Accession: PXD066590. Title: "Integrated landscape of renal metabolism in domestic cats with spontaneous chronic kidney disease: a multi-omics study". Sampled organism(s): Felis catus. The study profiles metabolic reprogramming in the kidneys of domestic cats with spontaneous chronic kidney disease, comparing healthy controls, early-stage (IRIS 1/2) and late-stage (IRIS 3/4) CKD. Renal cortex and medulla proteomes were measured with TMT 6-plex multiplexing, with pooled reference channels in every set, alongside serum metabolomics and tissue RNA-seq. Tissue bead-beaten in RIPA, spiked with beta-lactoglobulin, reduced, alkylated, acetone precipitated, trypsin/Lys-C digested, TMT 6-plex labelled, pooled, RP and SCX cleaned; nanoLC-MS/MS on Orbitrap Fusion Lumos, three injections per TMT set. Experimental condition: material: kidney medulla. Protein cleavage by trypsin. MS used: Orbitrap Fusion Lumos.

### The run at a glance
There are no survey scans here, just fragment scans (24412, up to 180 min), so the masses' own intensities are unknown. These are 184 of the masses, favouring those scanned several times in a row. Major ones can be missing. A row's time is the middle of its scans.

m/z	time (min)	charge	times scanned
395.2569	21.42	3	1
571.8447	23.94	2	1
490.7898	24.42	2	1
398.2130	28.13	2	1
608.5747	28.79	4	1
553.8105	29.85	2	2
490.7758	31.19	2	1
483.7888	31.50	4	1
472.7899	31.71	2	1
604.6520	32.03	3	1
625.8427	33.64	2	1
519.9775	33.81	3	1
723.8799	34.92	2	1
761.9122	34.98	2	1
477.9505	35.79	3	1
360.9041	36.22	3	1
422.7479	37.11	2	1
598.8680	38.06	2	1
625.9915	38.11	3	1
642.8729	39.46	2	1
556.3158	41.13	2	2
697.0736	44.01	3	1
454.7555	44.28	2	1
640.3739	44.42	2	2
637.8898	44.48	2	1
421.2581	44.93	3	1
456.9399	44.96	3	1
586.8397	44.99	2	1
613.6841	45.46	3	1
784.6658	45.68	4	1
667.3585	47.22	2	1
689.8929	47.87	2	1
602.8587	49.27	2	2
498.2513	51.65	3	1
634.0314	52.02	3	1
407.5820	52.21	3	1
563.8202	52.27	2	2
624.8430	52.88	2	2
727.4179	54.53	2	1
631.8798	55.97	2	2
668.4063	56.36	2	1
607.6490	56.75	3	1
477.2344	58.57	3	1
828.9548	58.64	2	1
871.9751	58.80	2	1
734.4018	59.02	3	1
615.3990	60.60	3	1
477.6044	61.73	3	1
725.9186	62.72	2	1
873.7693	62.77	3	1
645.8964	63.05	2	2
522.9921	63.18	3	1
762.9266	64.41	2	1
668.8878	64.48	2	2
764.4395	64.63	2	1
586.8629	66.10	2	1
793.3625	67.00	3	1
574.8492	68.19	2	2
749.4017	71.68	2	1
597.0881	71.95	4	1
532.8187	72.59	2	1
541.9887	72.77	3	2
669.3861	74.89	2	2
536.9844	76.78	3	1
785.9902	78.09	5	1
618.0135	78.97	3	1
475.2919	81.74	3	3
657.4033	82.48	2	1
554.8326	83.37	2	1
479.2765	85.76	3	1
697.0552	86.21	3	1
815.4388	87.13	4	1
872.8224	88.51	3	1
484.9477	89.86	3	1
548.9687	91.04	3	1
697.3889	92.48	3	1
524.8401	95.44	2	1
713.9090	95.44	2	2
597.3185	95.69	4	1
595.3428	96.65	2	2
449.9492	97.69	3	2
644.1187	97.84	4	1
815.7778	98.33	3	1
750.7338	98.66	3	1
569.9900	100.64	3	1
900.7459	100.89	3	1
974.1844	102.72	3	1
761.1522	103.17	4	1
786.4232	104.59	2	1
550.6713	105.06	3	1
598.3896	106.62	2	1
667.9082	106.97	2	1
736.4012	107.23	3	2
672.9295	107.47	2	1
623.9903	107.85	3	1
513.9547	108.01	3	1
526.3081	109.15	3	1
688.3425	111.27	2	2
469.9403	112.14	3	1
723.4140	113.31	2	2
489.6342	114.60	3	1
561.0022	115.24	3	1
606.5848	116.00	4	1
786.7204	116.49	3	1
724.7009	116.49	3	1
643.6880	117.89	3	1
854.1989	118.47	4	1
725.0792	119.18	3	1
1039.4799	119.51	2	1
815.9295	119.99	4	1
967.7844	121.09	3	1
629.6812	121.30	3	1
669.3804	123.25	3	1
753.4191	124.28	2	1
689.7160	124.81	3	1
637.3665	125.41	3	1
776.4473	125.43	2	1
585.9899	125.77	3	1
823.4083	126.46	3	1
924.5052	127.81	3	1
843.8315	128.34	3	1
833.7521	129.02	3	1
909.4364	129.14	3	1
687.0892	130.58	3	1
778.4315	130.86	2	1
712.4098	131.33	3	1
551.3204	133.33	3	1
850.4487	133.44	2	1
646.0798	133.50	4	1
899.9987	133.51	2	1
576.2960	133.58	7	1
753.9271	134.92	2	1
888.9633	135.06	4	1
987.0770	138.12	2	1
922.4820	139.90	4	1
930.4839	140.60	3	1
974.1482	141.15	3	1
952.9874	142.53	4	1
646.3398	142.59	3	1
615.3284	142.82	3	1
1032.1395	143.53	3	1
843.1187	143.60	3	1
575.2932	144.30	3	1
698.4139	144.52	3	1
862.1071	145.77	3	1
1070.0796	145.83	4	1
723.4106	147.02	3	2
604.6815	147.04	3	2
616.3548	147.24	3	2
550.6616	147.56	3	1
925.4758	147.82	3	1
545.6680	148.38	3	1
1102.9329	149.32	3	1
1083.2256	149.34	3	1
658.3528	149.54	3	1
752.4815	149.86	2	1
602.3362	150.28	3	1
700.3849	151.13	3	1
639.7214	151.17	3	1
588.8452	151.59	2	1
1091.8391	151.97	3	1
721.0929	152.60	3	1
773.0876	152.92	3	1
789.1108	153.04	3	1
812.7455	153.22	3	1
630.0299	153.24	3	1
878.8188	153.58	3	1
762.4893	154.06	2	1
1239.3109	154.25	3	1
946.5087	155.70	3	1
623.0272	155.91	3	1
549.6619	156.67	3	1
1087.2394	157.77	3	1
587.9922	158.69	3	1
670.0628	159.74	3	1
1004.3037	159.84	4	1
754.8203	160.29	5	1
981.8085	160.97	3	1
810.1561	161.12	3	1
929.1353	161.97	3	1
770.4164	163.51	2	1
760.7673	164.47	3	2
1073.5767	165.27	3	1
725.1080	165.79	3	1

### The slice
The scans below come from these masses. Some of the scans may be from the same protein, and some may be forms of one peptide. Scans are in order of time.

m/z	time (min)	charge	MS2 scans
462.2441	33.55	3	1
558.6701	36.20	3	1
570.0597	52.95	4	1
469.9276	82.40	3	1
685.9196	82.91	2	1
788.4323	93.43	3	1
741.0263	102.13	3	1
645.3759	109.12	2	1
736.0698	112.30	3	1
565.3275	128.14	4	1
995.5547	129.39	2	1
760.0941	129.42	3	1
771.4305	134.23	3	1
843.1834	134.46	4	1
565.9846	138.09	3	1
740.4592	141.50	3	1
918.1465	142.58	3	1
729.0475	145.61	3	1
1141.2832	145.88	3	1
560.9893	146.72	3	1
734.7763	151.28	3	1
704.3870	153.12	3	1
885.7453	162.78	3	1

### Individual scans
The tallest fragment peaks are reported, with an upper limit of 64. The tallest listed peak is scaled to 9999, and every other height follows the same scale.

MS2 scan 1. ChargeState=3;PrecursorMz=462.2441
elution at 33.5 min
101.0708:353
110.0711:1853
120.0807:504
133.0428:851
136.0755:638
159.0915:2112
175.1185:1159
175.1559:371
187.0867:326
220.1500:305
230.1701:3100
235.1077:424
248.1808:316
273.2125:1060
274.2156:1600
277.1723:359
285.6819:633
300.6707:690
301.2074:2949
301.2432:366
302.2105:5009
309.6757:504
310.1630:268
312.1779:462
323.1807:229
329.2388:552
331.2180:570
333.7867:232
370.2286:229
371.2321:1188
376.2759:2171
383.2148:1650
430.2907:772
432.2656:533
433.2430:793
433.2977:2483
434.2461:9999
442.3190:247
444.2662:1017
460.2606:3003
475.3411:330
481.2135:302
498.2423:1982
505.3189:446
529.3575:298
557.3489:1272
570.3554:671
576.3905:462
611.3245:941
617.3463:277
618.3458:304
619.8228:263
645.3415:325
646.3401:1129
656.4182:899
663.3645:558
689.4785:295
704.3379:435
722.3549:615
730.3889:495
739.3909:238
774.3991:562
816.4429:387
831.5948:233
Suggested sequence: [+229.1629]-TEWQLN[+0.9840]AHR
Match confidence: very strong
Explained peaks: 175.1185 y1, 312.1779 y2, 383.2148 y3, 498.2423 y4, 611.3245 y5, 739.3909 y6, 331.2180 b1, 460.2606 b2, 646.3401 b3, 774.3991 b4, 481.2135 y4-NH3, 722.3549 y6-NH3, 432.2656 a2, 618.3458 a3, 101.0708 Q immonium, 110.0711 H immonium, 159.0915 W immonium, 230.1701 cleaved tag

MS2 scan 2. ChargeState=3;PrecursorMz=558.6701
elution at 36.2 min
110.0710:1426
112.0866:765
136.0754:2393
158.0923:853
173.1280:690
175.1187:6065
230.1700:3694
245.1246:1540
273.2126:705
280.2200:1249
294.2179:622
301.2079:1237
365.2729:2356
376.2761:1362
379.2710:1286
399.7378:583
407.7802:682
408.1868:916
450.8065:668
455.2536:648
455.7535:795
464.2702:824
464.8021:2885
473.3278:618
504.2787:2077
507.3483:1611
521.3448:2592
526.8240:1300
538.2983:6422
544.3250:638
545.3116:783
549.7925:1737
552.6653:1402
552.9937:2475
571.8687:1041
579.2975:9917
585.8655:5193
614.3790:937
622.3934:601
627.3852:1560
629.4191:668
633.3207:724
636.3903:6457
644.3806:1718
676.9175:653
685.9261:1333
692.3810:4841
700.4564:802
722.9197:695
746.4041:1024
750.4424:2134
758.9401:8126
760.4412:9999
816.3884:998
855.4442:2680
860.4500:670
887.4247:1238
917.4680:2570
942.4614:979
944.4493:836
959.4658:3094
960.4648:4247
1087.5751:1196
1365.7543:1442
Suggested sequence: [+229.1629]-K[+229.1629]GIGNLETVER
Match confidence: very strong
Explained peaks: 175.1187 y1, 504.2787 y4, 633.3207 y5, 746.4041 y6, 860.4500 y7, 917.4680 y8, 1087.5751 y10, 294.2179 b1(2+), 379.2710 b3(2+), 407.7802 b4(2+), 464.8021 b5(2+), 521.3448 b6(2+), 585.8655 b7(2+), 636.3903 b8(2+), 685.9261 b9(2+), 750.4424 b10(2+), 158.0923 y1-NH3, 627.3852 b8-H2O(2+), 676.9175 b9-H2O(2+), 552.6653 precursor-H2O(3+), 552.9937 precursor-NH3(3+), 112.0866 R-NH3 immonium, 230.1700 cleaved tag

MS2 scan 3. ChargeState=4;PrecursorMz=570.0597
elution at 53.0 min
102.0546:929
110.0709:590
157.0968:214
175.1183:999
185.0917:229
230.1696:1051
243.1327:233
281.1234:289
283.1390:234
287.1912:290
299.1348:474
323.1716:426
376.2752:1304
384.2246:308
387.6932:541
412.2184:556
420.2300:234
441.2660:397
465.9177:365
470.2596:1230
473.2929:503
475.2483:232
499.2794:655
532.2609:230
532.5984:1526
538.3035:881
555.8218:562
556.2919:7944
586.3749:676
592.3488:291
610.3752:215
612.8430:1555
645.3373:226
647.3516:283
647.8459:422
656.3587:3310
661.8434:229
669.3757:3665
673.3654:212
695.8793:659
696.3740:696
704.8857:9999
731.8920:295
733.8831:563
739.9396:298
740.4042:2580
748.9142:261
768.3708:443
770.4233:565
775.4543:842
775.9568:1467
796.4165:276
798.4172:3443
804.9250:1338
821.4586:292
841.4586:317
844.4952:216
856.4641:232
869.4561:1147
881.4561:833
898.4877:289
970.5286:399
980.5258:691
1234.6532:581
Suggested sequence: [+229.1629]-GPGDLEAPSNLVISERTHR
Match confidence: very strong
Explained peaks: 175.1183 y1, 898.4877 y7, 499.2794 y8(2+), 555.8218 y9(2+), 612.8430 y10(2+), 656.3587 y11(2+), 704.8857 y12(2+), 470.2596 y12(3+), 740.4042 y13(2+), 804.9250 y14(2+), 287.1912 b1, 441.2660 b3, 556.2919 b4, 669.3757 b5, 798.4172 b6, 869.4561 b7, 768.3708 y6-NH3, 881.4561 y7-NH3, 980.5258 y8-NH3, 647.3516 y11-H2O(2+), 647.8459 y11-NH3(2+), 695.8793 y12-H2O(2+), 696.3740 y12-NH3(2+), 731.8920 y13-NH3(2+), 796.4165 y14-NH3(2+), 770.4233 a6, 841.4586 a7, 157.0968 int(PS-CO), 185.0917 int(PS), 243.1327 int(LE), 281.1234 int(PSN-H2O), 299.1348 int(PSN), 412.2184 int(PSNL), 102.0546 E immonium, 110.0709 H immonium, 230.1696 cleaved tag

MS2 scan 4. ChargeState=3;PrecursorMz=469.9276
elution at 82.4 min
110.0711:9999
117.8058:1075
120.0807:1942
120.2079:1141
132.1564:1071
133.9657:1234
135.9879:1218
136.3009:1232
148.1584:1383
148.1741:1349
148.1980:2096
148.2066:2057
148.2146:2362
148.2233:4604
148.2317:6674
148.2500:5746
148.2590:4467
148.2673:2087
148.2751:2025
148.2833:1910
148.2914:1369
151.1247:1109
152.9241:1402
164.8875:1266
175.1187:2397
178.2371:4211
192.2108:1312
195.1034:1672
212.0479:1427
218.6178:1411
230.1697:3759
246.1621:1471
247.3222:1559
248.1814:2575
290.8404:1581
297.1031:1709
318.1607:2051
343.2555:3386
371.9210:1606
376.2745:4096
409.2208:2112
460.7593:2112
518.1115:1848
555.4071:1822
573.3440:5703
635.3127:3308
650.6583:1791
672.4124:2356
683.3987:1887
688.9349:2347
Suggested sequence: [+229.1629]-ITEVTPESFR
Match confidence: very strong
Explained peaks: 175.1187 y1, 409.2208 y3, 635.3127 y5, 318.1607 y5(2+), 343.2555 b1, 573.3440 b3, 672.4124 b4, 120.0807 F immonium, 230.1697 cleaved tag

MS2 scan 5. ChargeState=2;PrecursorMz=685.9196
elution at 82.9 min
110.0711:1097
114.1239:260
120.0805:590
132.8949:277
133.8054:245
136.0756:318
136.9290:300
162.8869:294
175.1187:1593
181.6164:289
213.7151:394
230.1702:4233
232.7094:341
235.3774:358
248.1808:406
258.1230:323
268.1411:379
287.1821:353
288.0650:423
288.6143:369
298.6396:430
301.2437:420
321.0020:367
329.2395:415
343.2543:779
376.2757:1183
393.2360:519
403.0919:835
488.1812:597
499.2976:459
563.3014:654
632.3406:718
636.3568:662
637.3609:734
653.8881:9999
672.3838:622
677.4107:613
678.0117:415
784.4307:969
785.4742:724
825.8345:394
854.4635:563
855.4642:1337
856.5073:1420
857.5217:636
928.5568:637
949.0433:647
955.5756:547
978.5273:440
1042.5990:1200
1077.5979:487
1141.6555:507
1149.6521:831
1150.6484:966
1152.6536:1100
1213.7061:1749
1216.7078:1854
Suggested sequence: [+229.1629]-VNAGTLAVLQR
Match confidence: very strong
Explained peaks: 175.1187 y1, 857.5217 y8, 928.5568 y9, 1042.5990 y10, 329.2395 b1, 672.3838 b5, 785.4742 b6, 856.5073 b7, 955.5756 b8, 301.2437 a1, 677.4107 precursor-NH3(2+), 230.1702 cleaved tag

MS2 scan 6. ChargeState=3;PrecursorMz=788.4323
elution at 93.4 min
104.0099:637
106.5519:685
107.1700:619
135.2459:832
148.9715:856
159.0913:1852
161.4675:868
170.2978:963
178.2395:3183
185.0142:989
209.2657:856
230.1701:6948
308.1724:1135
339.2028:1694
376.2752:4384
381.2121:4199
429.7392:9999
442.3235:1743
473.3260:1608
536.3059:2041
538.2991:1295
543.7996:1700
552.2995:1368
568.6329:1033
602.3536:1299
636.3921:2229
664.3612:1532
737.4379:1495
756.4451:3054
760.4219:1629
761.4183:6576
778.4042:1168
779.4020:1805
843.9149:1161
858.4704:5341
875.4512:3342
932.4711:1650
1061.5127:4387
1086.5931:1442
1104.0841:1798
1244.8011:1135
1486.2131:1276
Suggested sequence: [+229.1629]-RNN[+0.9840]VMLQPLQSDTPYK[+229.1629]
Match confidence: weak
Other possibilities: [+229.1629]-RN[+0.9840]NVMLQPLQSDTPYK[+229.1629] [very weak]
Explained peaks, taking the likeliest candidate: 376.2752 y1, 636.3921 y3, 737.4379 y4, 308.1724 b3(2+), 1086.5931 b7, 543.7996 b7(2+), 230.1701 cleaved tag

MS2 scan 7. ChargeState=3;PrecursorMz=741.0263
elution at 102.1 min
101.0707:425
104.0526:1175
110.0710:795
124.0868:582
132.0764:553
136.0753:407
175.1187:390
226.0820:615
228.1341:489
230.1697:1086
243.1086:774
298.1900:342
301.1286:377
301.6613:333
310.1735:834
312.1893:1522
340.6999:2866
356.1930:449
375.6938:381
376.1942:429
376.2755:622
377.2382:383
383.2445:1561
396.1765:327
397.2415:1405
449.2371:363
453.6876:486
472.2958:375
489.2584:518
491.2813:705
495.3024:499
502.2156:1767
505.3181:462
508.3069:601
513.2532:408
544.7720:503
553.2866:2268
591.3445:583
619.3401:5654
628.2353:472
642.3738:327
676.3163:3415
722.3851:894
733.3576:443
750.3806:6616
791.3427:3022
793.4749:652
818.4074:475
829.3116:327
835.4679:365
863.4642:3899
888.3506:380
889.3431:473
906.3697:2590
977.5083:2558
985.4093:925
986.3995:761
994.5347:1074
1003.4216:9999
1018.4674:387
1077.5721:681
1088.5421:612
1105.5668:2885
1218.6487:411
Suggested sequence: [+229.1629]-FNQMLNQIPN[+0.9840]DYHSNR
Match confidence: very strong
Explained peaks: 175.1187 y1, 376.1942 y3, 513.2532 y4, 676.3163 y5, 791.3427 y6, 396.1765 y6(2+), 906.3697 y7, 453.6876 y7(2+), 1003.4216 y8, 502.2156 y8(2+), 377.2382 b1, 491.2813 b2, 619.3401 b3, 750.3806 b4, 863.4642 b5, 977.5083 b6, 1105.5668 b7, 1218.6487 b8, 889.3431 y7-NH3, 985.4093 y8-H2O, 986.3995 y8-NH3, 733.3576 b4-NH3, 1088.5421 b7-NH3, 591.3445 a3, 722.3851 a4, 835.4679 a5, 1077.5721 a7, 228.1341 int(LN), 243.1086 int(NQ), 301.1286 int(YH), 356.1930 int(LNQ), 628.2353 int(PN[+0.9840]DYH), 101.0707 Q immonium, 104.0526 M immonium, 110.0710 H immonium, 136.0753 Y immonium, 230.1697 cleaved tag

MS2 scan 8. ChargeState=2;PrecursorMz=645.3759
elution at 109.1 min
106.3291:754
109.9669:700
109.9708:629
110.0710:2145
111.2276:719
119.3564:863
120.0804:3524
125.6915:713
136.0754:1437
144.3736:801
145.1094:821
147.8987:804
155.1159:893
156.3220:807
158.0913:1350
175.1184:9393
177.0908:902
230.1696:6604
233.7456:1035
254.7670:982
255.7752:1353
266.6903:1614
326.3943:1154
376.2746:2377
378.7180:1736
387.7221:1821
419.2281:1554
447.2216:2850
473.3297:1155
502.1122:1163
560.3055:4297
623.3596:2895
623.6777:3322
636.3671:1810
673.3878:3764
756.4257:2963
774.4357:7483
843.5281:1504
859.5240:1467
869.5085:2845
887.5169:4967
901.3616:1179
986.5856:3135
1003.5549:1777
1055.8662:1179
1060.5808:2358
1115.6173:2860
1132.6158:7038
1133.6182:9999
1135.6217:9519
Suggested sequence: [+229.1629]-GC[+57.0215]ILTLVER
Match confidence: very strong
Explained peaks: 175.1184 y1, 843.5281 y7, 1003.5549 y8, 447.2216 b2, 560.3055 b3, 673.3878 b4, 774.4357 b5, 887.5169 b6, 986.5856 b7, 1115.6173 b8, 158.0913 y1-NH3, 756.4257 b5-H2O, 869.5085 b6-H2O, 419.2281 a2, 859.5240 a6, 636.3671 precursor-H2O(2+), 230.1696 cleaved tag

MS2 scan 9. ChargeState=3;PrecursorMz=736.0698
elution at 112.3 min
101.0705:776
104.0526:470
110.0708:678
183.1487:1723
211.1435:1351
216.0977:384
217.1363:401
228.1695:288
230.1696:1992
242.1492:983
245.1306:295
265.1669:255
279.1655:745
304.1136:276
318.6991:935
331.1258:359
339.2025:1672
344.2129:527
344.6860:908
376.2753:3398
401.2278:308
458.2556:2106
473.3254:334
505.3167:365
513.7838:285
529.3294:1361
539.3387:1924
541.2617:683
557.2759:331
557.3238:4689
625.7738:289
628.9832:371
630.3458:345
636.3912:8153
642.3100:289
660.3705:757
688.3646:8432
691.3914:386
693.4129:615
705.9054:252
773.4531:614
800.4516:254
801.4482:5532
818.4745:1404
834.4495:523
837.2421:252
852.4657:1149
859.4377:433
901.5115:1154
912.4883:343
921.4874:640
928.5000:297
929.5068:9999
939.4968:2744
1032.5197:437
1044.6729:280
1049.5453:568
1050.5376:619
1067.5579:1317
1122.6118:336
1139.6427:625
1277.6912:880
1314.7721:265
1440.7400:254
Suggested sequence: [+229.1629]-NNVMLQPLQSDTPYK[+229.1629]
Match confidence: very strong
Explained peaks: 376.2753 y1, 539.3387 y2, 636.3912 y3, 318.6991 y3(2+), 852.4657 y5, 939.4968 y6, 1067.5579 y7, 1277.6912 y9, 344.2129 b1, 458.2556 b2, 557.3238 b3, 688.3646 b4, 801.4482 b5, 929.5068 b6, 1139.6427 b8, 834.4495 y5-H2O, 921.4874 y6-H2O, 1049.5453 y7-H2O, 1050.5376 y7-NH3, 630.3458 y9-H2O(2+), 912.4883 b6-NH3, 1122.6118 b8-NH3, 529.3294 a3, 660.3705 a4, 773.4531 a5, 901.5115 a6, 183.1487 int(PL-CO), 211.1435 int(PL), 216.0977 int(QS), 217.1363 int(ML-CO), 242.1492 int(LQ), 245.1306 int(ML), 304.1136 int(SDT), 331.1258 int(QSD), 339.2025 int(LQP), 541.2617 int(PLQSD), 642.3100 int(PLQSDT), 101.0705 Q immonium, 104.0526 M immonium, 230.1696 cleaved tag

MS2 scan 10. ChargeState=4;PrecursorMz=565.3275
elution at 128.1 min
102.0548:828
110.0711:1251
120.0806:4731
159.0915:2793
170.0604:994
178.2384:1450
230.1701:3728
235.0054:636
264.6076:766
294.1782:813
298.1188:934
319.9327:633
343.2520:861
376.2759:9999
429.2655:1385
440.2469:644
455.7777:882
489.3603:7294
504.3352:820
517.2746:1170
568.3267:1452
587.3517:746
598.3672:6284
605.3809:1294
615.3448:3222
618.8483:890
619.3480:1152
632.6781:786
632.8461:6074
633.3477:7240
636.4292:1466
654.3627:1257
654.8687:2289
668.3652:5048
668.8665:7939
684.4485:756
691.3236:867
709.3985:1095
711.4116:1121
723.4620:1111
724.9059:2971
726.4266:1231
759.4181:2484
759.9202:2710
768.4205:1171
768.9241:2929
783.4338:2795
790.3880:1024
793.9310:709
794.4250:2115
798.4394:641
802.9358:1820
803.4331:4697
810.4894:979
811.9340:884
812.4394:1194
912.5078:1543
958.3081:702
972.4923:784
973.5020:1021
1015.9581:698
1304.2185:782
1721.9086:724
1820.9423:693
Suggested sequence: [+229.1629]-IQARPNPEEALSSFLK[+229.1629]
Match confidence: very strong
Explained peaks: 376.2759 y1, 489.3603 y2, 636.4292 y3, 723.4620 y4, 810.4894 y5, 343.2520 b1, 568.3267 b8(2+), 632.8461 b9(2+), 668.3652 b10(2+), 724.9059 b11(2+), 768.4205 b12(2+), 811.9340 b13(2+), 759.4181 b12-H2O(2+), 802.9358 b13-H2O(2+), 803.4331 b13-NH3(2+), 102.0548 E immonium, 120.0806 F immonium, 230.1701 cleaved tag, 633.3477 b9(2+) isotope, 668.8665 b10(2+) isotope, 759.9202 b12-H2O(2+) isotope, 812.4394 b13(2+) isotope

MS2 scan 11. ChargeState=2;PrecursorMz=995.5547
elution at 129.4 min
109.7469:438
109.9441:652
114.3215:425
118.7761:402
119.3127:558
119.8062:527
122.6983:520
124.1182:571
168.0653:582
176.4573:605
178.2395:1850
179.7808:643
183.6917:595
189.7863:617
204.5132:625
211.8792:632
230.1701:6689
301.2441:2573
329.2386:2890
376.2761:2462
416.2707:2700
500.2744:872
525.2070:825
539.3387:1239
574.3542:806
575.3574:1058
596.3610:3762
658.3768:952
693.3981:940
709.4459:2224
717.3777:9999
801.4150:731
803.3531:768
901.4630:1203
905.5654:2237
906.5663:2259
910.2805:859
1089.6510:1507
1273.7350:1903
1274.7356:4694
Suggested sequence: [+229.1629]-VSWDPSPSPVLGYK[+229.1629]
Match confidence: very strong
Explained peaks: 376.2761 y1, 539.3387 y2, 596.3610 y3, 709.4459 y4, 905.5654 y6, 1089.6510 y8, 1273.7350 y10, 329.2386 b1, 416.2707 b2, 717.3777 b4, 901.4630 b6, 301.2441 a1, 574.3542 a3, 230.1701 cleaved tag, 906.5663 y6 isotope

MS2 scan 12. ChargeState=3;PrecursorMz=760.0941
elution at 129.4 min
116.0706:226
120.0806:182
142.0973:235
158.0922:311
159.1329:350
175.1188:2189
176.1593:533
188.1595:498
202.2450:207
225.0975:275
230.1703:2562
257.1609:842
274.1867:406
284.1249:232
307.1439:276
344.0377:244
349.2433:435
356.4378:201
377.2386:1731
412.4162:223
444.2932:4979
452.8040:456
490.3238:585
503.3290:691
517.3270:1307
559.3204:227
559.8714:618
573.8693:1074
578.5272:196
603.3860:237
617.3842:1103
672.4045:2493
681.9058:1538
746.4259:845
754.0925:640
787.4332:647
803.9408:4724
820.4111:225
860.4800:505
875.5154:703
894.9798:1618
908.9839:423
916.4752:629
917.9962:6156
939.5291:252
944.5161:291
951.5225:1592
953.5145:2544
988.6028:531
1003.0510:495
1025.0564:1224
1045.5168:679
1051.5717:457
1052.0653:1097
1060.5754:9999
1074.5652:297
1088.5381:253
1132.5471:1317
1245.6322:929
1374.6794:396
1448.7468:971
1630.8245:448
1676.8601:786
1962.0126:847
Suggested sequence: [+229.1629]-FLGK[+229.1629]ELSEEDLDAVVR
Match confidence: very strong
Explained peaks: 175.1188 y1, 274.1867 y2, 444.2932 y4, 559.3204 y5, 672.4045 y6, 787.4332 y7, 916.4752 y8, 1045.5168 y9, 1132.5471 y10, 1245.6322 y11, 1374.6794 y12, 894.9798 y14(2+), 951.5225 y15(2+), 377.2386 b1, 490.3238 b2, 452.8040 b4(2+), 517.3270 b5(2+), 573.8693 b6(2+), 617.3842 b7(2+), 681.9058 b8(2+), 746.4259 b9(2+), 803.9408 b10(2+), 860.4800 b11(2+), 917.9962 b12(2+), 953.5145 b13(2+), 1003.0510 b14(2+), 158.0922 y1-NH3, 257.1609 y2-NH3, 908.9839 b12-H2O(2+), 944.5161 b13-H2O(2+), 349.2433 a1, 754.0925 precursor-H2O(3+), 120.0806 F immonium, 230.1703 cleaved tag

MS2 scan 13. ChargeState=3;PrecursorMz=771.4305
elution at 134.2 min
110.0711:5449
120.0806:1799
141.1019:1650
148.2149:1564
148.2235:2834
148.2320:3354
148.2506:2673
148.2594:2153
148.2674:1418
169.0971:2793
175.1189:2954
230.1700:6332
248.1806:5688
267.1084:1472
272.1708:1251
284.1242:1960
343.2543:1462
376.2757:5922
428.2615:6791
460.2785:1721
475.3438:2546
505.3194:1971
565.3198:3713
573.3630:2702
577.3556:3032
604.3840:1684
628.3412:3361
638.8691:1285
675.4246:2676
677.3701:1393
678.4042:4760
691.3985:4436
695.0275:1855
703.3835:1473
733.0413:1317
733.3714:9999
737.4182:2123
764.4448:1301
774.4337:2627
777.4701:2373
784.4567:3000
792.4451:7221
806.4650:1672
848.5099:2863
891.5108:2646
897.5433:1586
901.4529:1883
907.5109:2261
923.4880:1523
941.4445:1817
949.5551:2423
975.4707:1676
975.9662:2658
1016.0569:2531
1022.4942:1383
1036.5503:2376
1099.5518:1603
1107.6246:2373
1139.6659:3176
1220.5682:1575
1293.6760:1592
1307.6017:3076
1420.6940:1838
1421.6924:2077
Suggested sequence: [+229.1629]-MVLPNLLEHETMAEVK[+229.1629]
Match confidence: very strong
Explained peaks: 376.2757 y1, 475.3438 y2, 604.3840 y3, 675.4246 y4, 806.4650 y5, 907.5109 y6, 1036.5503 y7, 460.2785 b2, 573.3630 b3, 784.4567 b5, 897.5433 b6, 1139.6659 b8, 638.8691 b9(2+), 703.3835 b10(2+), 110.0711 H immonium, 230.1700 cleaved tag

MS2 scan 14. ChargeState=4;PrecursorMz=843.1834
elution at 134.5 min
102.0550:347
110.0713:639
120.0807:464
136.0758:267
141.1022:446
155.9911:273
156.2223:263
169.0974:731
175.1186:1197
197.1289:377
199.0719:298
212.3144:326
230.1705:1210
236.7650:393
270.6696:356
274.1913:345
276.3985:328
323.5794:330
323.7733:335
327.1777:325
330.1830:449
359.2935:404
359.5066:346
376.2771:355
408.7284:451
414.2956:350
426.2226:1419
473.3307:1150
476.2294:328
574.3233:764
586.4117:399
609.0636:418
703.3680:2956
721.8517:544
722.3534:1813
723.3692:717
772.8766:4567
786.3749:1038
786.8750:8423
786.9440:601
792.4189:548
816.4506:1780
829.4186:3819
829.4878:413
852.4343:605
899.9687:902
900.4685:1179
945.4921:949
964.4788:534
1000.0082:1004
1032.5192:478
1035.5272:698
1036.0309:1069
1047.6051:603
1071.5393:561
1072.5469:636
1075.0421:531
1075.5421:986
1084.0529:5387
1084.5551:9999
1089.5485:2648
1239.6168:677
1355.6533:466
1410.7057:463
Suggested sequence: no confident match

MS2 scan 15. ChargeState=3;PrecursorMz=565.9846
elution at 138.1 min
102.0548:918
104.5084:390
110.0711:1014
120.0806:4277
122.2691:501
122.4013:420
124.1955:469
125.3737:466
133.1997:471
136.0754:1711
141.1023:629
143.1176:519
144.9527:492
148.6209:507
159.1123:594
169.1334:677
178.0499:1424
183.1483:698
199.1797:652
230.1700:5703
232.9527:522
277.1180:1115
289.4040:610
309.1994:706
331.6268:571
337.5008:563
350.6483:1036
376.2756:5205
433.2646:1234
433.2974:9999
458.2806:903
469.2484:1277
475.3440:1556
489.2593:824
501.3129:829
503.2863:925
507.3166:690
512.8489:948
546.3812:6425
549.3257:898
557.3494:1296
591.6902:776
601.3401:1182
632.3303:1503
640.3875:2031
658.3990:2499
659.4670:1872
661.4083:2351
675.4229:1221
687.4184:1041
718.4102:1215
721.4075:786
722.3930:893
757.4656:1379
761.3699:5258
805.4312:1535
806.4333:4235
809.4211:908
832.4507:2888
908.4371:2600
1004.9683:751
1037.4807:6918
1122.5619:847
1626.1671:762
Suggested sequence: [+229.1629]-C[+57.0215]LEEFELLGK[+229.1629]
Match confidence: very strong
Explained peaks: 376.2756 y1, 433.2974 y2, 546.3812 y3, 659.4670 y4, 503.2863 b2, 632.3303 b3, 761.3699 b4, 908.4371 b5, 1037.4807 b6, 277.1180 int(EF), 102.0548 E immonium, 120.0806 F immonium, 230.1700 cleaved tag

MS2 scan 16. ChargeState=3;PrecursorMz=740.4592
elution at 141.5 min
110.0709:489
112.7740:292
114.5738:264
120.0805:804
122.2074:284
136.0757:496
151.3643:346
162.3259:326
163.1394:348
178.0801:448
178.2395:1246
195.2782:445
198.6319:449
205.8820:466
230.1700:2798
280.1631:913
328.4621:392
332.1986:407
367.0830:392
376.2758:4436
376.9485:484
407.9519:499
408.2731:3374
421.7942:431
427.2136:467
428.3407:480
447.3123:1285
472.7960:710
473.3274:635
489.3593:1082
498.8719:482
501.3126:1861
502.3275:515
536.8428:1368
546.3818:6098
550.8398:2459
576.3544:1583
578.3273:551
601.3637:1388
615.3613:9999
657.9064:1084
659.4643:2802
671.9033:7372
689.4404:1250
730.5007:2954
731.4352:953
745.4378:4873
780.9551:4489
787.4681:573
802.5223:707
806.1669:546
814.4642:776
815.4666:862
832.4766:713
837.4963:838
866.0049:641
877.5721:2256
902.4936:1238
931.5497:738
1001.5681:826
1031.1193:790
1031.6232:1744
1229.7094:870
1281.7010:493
Suggested sequence: [+229.1629]-LK[+229.1629]DEGVELFAIGIK[+229.1629]
Match confidence: very strong
Explained peaks: 376.2758 y1, 489.3593 y2, 546.3818 y3, 659.4643 y4, 730.5007 y5, 877.5721 y6, 408.2731 b3(2+), 472.7960 b4(2+), 550.8398 b6(2+), 1229.7094 b7, 615.3613 b7(2+), 671.9033 b8(2+), 745.4378 b9(2+), 780.9551 b10(2+), 837.4963 b11(2+), 866.0049 b12(2+), 332.1986 int(LFA), 120.0805 F immonium, 230.1700 cleaved tag

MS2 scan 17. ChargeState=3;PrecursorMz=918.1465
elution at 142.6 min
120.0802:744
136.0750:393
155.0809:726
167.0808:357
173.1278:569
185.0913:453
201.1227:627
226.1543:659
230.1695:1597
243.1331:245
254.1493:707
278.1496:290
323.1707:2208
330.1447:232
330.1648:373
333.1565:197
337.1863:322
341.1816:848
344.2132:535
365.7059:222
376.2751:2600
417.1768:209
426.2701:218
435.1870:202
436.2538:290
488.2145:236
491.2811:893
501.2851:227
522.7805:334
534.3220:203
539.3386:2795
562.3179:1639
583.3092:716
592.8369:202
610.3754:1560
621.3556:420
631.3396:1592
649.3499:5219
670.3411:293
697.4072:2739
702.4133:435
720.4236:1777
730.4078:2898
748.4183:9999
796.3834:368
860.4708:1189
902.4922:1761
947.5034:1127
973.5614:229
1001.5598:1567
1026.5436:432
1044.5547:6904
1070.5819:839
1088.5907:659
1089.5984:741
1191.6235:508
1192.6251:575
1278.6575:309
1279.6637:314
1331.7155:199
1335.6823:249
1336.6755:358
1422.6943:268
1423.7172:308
Suggested sequence: [+229.1629]-NFASVPGVSLESGSFPSYSAYK[+229.1629]
Match confidence: very strong
Explained peaks: 376.2751 y1, 539.3386 y2, 610.3754 y3, 697.4072 y4, 860.4708 y5, 947.5034 y6, 1044.5547 y7, 522.7805 y7(2+), 1191.6235 y8, 1278.6575 y9, 1335.6823 y10, 344.2132 b1, 491.2811 b2, 562.3179 b3, 649.3499 b4, 748.4183 b5, 902.4922 b7, 1001.5598 b8, 1088.5907 b9, 1026.5436 y7-H2O, 631.3396 b4-H2O, 730.4078 b5-H2O, 1070.5819 b9-H2O, 534.3220 a3, 621.3556 a4, 720.4236 a5, 973.5614 a8, 155.0809 int(PG), 167.0808 int(PS-H2O), 173.1278 int(SL-CO), 185.0913 int(PS), 201.1227 int(SL), 243.1331 int(LE), 254.1493 int(VPG), 330.1648 int(SLE), 341.1816 int(SVPG), 435.1870 int(PSYS), 583.3092 int(PGVSLE), 120.0802 F immonium, 136.0750 Y immonium, 230.1695 cleaved tag, 1089.5984 b9 isotope, 1192.6251 y8 isotope, 1279.6637 y9 isotope, 1336.6755 y10 isotope

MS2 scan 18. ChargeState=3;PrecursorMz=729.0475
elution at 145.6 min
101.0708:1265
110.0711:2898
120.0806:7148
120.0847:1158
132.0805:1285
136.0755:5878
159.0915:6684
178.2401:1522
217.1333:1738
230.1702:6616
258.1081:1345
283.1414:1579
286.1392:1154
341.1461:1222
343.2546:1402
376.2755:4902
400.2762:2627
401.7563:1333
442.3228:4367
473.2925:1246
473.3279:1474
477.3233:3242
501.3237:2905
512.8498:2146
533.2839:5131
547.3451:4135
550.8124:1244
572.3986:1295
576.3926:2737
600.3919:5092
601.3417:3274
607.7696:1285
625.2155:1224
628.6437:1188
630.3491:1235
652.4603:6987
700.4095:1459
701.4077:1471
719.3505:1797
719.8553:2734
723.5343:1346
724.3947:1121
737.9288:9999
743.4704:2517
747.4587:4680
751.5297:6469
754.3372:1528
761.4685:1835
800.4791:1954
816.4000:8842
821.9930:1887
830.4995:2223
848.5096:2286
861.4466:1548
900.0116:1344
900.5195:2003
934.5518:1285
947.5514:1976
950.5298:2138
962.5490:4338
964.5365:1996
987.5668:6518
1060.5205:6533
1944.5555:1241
Suggested sequence: [+229.1629]-AVTVFTNYPFPGEPFNR
Match confidence: very strong
Explained peaks: 533.2839 y4, 719.3505 y6, 816.4000 y7, 1060.5205 y9, 400.2762 b2, 501.3237 b3, 600.3919 b4, 747.4587 b5, 848.5096 b6, 962.5490 b7, 830.4995 b6-H2O, 473.3279 a3, 572.3986 a4, 934.5518 a7, 120.0806 F immonium, 136.0755 Y immonium, 230.1702 cleaved tag
Likely also present: [+229.1629]-LVPLVQATFPENAVTK[+229.1629] [z=3] - 376.2755 y1, 442.3228 b2, 477.3233 y2, 576.3926 y3, 652.4603 b4, 751.5297 b5, 761.4685 y5, 987.5668 y7

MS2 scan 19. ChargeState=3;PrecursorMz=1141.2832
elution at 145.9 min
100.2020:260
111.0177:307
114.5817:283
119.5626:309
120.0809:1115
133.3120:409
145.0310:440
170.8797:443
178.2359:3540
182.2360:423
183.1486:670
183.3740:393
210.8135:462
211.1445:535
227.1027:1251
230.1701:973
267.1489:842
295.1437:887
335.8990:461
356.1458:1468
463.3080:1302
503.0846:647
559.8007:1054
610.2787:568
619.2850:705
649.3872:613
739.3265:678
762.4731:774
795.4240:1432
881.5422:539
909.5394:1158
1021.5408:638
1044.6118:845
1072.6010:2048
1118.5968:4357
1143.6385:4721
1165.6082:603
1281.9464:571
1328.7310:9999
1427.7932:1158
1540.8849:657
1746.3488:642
Suggested sequence: QYK[+229.1629]LFYAPTAGGPEELVPIPGNTNYAILR
Match confidence: strong
Explained peaks: 1021.5408 y9, 1118.5968 y10, 559.8007 y10(2+), 1328.7310 y12, 1427.7932 y13, 1540.8849 y14, 649.3872 b3, 762.4731 b4, 909.5394 b5, 1072.6010 b6, 1143.6385 b7, 881.5422 a5, 1044.6118 a6, 183.1486 int(PI-CO), 211.1445 int(PI), 227.1027 int(PE), 356.1458 int(PEE), 120.0809 F immonium, 230.1701 cleaved tag

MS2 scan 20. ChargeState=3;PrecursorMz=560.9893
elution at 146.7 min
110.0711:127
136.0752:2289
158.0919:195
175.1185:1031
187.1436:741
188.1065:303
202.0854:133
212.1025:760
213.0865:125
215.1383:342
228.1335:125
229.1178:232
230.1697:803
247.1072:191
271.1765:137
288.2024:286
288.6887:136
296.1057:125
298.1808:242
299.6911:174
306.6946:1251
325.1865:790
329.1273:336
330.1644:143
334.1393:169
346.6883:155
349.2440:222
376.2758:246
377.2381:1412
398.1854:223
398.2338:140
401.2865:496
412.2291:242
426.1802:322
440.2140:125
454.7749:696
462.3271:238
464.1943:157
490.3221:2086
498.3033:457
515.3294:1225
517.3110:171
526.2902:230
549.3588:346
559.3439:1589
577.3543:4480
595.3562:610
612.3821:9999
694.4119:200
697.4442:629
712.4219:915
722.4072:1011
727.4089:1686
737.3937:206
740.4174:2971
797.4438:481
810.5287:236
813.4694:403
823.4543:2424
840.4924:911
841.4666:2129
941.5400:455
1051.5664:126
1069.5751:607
Suggested sequence: [+229.1629]-FLSYTLDPNLIR
Match confidence: very strong
Explained peaks: 175.1185 y1, 288.2024 y2, 401.2865 y3, 515.3294 y4, 612.3821 y5, 306.6946 y5(2+), 727.4089 y6, 840.4924 y7, 941.5400 y8, 377.2381 b1, 490.3221 b2, 577.3543 b3, 740.4174 b4, 841.4666 b5, 1069.5751 b7, 158.0919 y1-NH3, 271.1765 y2-NH3, 498.3033 y4-NH3, 595.3562 y5-NH3, 298.1808 y5-NH3(2+), 559.3439 b3-H2O, 722.4072 b4-H2O, 823.4543 b5-H2O, 1051.5664 b7-H2O, 349.2440 a1, 462.3271 a2, 549.3588 a3, 712.4219 a4, 813.4694 a5, 187.1436 int(TL-CO), 212.1025 int(PN), 213.0865 int(DP), 215.1383 int(TL), 228.1335 int(NL), 229.1178 int(LD), 325.1865 int(PNL), 330.1644 int(TLD), 440.2140 int(LDPN), 136.0752 Y immonium, 230.1697 cleaved tag

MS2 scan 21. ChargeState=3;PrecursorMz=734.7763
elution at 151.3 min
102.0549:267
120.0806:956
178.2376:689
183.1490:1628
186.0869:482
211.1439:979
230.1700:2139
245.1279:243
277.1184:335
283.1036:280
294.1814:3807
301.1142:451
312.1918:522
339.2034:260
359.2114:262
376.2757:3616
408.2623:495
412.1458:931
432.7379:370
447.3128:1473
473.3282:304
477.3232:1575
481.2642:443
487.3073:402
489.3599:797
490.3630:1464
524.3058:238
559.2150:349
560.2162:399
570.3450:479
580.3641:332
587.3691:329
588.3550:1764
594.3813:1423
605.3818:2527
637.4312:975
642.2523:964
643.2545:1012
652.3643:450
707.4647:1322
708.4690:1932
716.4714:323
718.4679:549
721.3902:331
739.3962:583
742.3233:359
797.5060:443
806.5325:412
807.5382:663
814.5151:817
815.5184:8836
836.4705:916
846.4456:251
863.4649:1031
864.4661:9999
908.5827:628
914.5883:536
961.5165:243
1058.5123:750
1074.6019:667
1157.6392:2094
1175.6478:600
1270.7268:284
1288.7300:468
Suggested sequence: [+229.1629]-GSLTFEPLTLVPIQTK[+229.1629]
Match confidence: very strong
Explained peaks: 376.2757 y1, 477.3232 y2, 605.3818 y3, 718.4679 y4, 815.5184 y5, 408.2623 y5(2+), 914.5883 y6, 487.3073 b3, 588.3550 b4, 864.4661 b6, 961.5165 b7, 1074.6019 b8, 1175.6478 b9, 1288.7300 b10, 587.3691 y3-H2O, 797.5060 y5-H2O, 570.3450 b4-H2O, 1157.6392 b9-H2O, 1270.7268 b10-H2O, 836.4705 a6, 183.1490 int(PL-CO), 211.1439 int(PL), 277.1184 int(FE), 294.1814 int(PLT-H2O), 312.1918 int(PLT), 339.2034 int(PIQ), 102.0549 E immonium, 120.0806 F immonium, 230.1700 cleaved tag

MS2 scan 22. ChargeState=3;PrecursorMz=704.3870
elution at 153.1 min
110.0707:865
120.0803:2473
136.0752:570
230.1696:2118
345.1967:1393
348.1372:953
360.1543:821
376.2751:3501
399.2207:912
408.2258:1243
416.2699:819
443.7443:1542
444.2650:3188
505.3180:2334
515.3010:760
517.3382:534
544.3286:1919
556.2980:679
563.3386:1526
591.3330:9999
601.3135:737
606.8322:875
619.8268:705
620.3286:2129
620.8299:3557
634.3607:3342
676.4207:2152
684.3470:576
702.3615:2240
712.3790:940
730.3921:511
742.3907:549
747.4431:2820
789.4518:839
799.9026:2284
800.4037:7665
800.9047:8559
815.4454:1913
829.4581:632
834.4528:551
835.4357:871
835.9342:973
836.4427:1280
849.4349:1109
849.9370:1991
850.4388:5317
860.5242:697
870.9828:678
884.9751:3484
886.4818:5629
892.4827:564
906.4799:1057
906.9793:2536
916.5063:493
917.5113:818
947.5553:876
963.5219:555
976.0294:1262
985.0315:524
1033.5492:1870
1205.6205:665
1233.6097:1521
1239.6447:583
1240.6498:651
Suggested sequence: [+229.1629]-QGADTLAFMSLLEEK[+229.1629]
Match confidence: very strong
Explained peaks: 376.2751 y1, 505.3180 y2, 634.3607 y3, 747.4431 y4, 860.5242 y5, 947.5553 y6, 601.3135 b4, 702.3615 b5, 815.4454 b6, 886.4818 b7, 1033.5492 b8, 684.3470 b5-H2O, 1233.6097 b10-H2O, 120.0803 F immonium, 230.1696 cleaved tag

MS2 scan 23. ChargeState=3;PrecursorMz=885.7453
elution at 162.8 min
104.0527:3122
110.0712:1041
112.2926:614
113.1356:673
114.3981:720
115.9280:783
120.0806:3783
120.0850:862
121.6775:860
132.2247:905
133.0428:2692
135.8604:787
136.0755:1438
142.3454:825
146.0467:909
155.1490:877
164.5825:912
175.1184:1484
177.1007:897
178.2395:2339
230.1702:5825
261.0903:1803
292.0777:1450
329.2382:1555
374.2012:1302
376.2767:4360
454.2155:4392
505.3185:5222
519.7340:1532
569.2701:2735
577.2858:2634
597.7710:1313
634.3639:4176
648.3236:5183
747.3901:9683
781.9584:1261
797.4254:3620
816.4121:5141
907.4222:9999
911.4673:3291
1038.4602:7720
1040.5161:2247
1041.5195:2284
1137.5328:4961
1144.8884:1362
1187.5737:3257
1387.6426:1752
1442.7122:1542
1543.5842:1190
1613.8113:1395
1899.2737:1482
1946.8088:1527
Suggested sequence: [+229.1629]-SMEAVC[+57.0215]MVMEAFENYEEK[+229.1629]
Match confidence: very strong
Explained peaks: 376.2767 y1, 505.3185 y2, 634.3639 y3, 797.4254 y4, 911.4673 y5, 1040.5161 y6, 1187.5737 y7, 577.2858 b3, 648.3236 b4, 747.3901 b5, 907.4222 b6, 1038.4602 b7, 1137.5328 b8, 261.0903 int(ME), 292.0777 int(C[+57.0215]M), 104.0527 M immonium, 120.0806 F immonium, 133.0428 C(cam) immonium, 136.0755 Y immonium, 230.1702 cleaved tag, 1041.5195 y6 isotope

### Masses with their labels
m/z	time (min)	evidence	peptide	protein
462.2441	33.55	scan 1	[+229.1629]-TEWQLN[+0.9840]AHR	COL12A1
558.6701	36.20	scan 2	[+229.1629]-K[+229.1629]GIGNLETVER	Sulfotransferase (A0ABI7XJ22)
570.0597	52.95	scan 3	[+229.1629]-GPGDLEAPSNLVISERTHR	COL12A1
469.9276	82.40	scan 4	[+229.1629]-ITEVTPESFR	COL12A1
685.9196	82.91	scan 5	[+229.1629]-VNAGTLAVLQR	VWA8
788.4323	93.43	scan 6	[+229.1629]-RNN[+0.9840]VMLQPLQSDTPYK[+229.1629] (only a guess)	COL12A1, if the peptide is right
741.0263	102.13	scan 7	[+229.1629]-FNQMLNQIPN[+0.9840]DYHSNR	COL12A1
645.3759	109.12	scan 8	[+229.1629]-GC[+57.0215]ILTLVER	Eukaryotic translation initiation factor 3 subunit C (A0ABI7ZZD1)
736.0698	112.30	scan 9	[+229.1629]-NNVMLQPLQSDTPYK[+229.1629]	COL12A1
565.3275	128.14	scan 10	[+229.1629]-IQARPNPEEALSSFLK[+229.1629]	BDH2
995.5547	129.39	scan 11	[+229.1629]-VSWDPSPSPVLGYK[+229.1629]	COL12A1
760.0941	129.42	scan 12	[+229.1629]-FLGK[+229.1629]ELSEEDLDAVVR	Sulfotransferase (A0ABI7XJ22)
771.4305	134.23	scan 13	[+229.1629]-MVLPNLLEHETMAEVK[+229.1629]	SFRP1
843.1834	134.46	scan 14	unknown	-
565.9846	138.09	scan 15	[+229.1629]-C[+57.0215]LEEFELLGK[+229.1629]	Eukaryotic translation initiation factor 3 subunit C (A0ABI7ZZD1)
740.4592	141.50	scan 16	[+229.1629]-LK[+229.1629]DEGVELFAIGIK[+229.1629]	COL12A1
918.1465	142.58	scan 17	[+229.1629]-NFASVPGVSLESGSFPSYSAYK[+229.1629]	COL12A1
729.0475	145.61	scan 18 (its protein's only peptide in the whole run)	[+229.1629]-AVTVFTNYPFPGEPFNR	AGL (rests on one peptide)
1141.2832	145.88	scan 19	QYK[+229.1629]LFYAPTAGGPEELVPIPGNTNYAILR	COL12A1
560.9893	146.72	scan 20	[+229.1629]-FLSYTLDPNLIR	ANPEP
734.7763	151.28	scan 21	[+229.1629]-GSLTFEPLTLVPIQTK[+229.1629]	XPNPEP1
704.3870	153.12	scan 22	[+229.1629]-QGADTLAFMSLLEEK[+229.1629]	Metaxin-1 (A0ABI7X0A5)
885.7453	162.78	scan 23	[+229.1629]-SMEAVC[+57.0215]MVMEAFENYEEK[+229.1629]	VWA8

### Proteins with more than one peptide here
- Scans 1, 3, 4, 7, 9, 11, 16, 17 and 19: 9 peptides of Collagen type XII alpha 1 chain (COL12A1, A0ABI7XGY5). These scans cover residues 1249-1257, 1323-1336, 1381-1399, 1662-1671, 1872-1900, 2077-2091, 2133-2146, 2532-2553 and 2922-2937 of its 3062 residues. Scan 6 may belong here too.
- Scans 2 and 12: 2 peptides of Sulfotransferase (LOC101091113, A0ABI7XJ22). These scans cover residues 83-93 and 219-234 of its 308 residues.
- Scans 5 and 23: 2 peptides of VWFA domain-containing protein (VWA8, A0ABI7Y807). These scans cover residues 519-529 and 1739-1756 of its 1906 residues.
- Scans 8 and 15: 2 peptides of Eukaryotic translation initiation factor 3 subunit C (LOC101090225, A0ABI7ZZD1). These scans cover residues 79-88 and 442-450 of its 913 residues.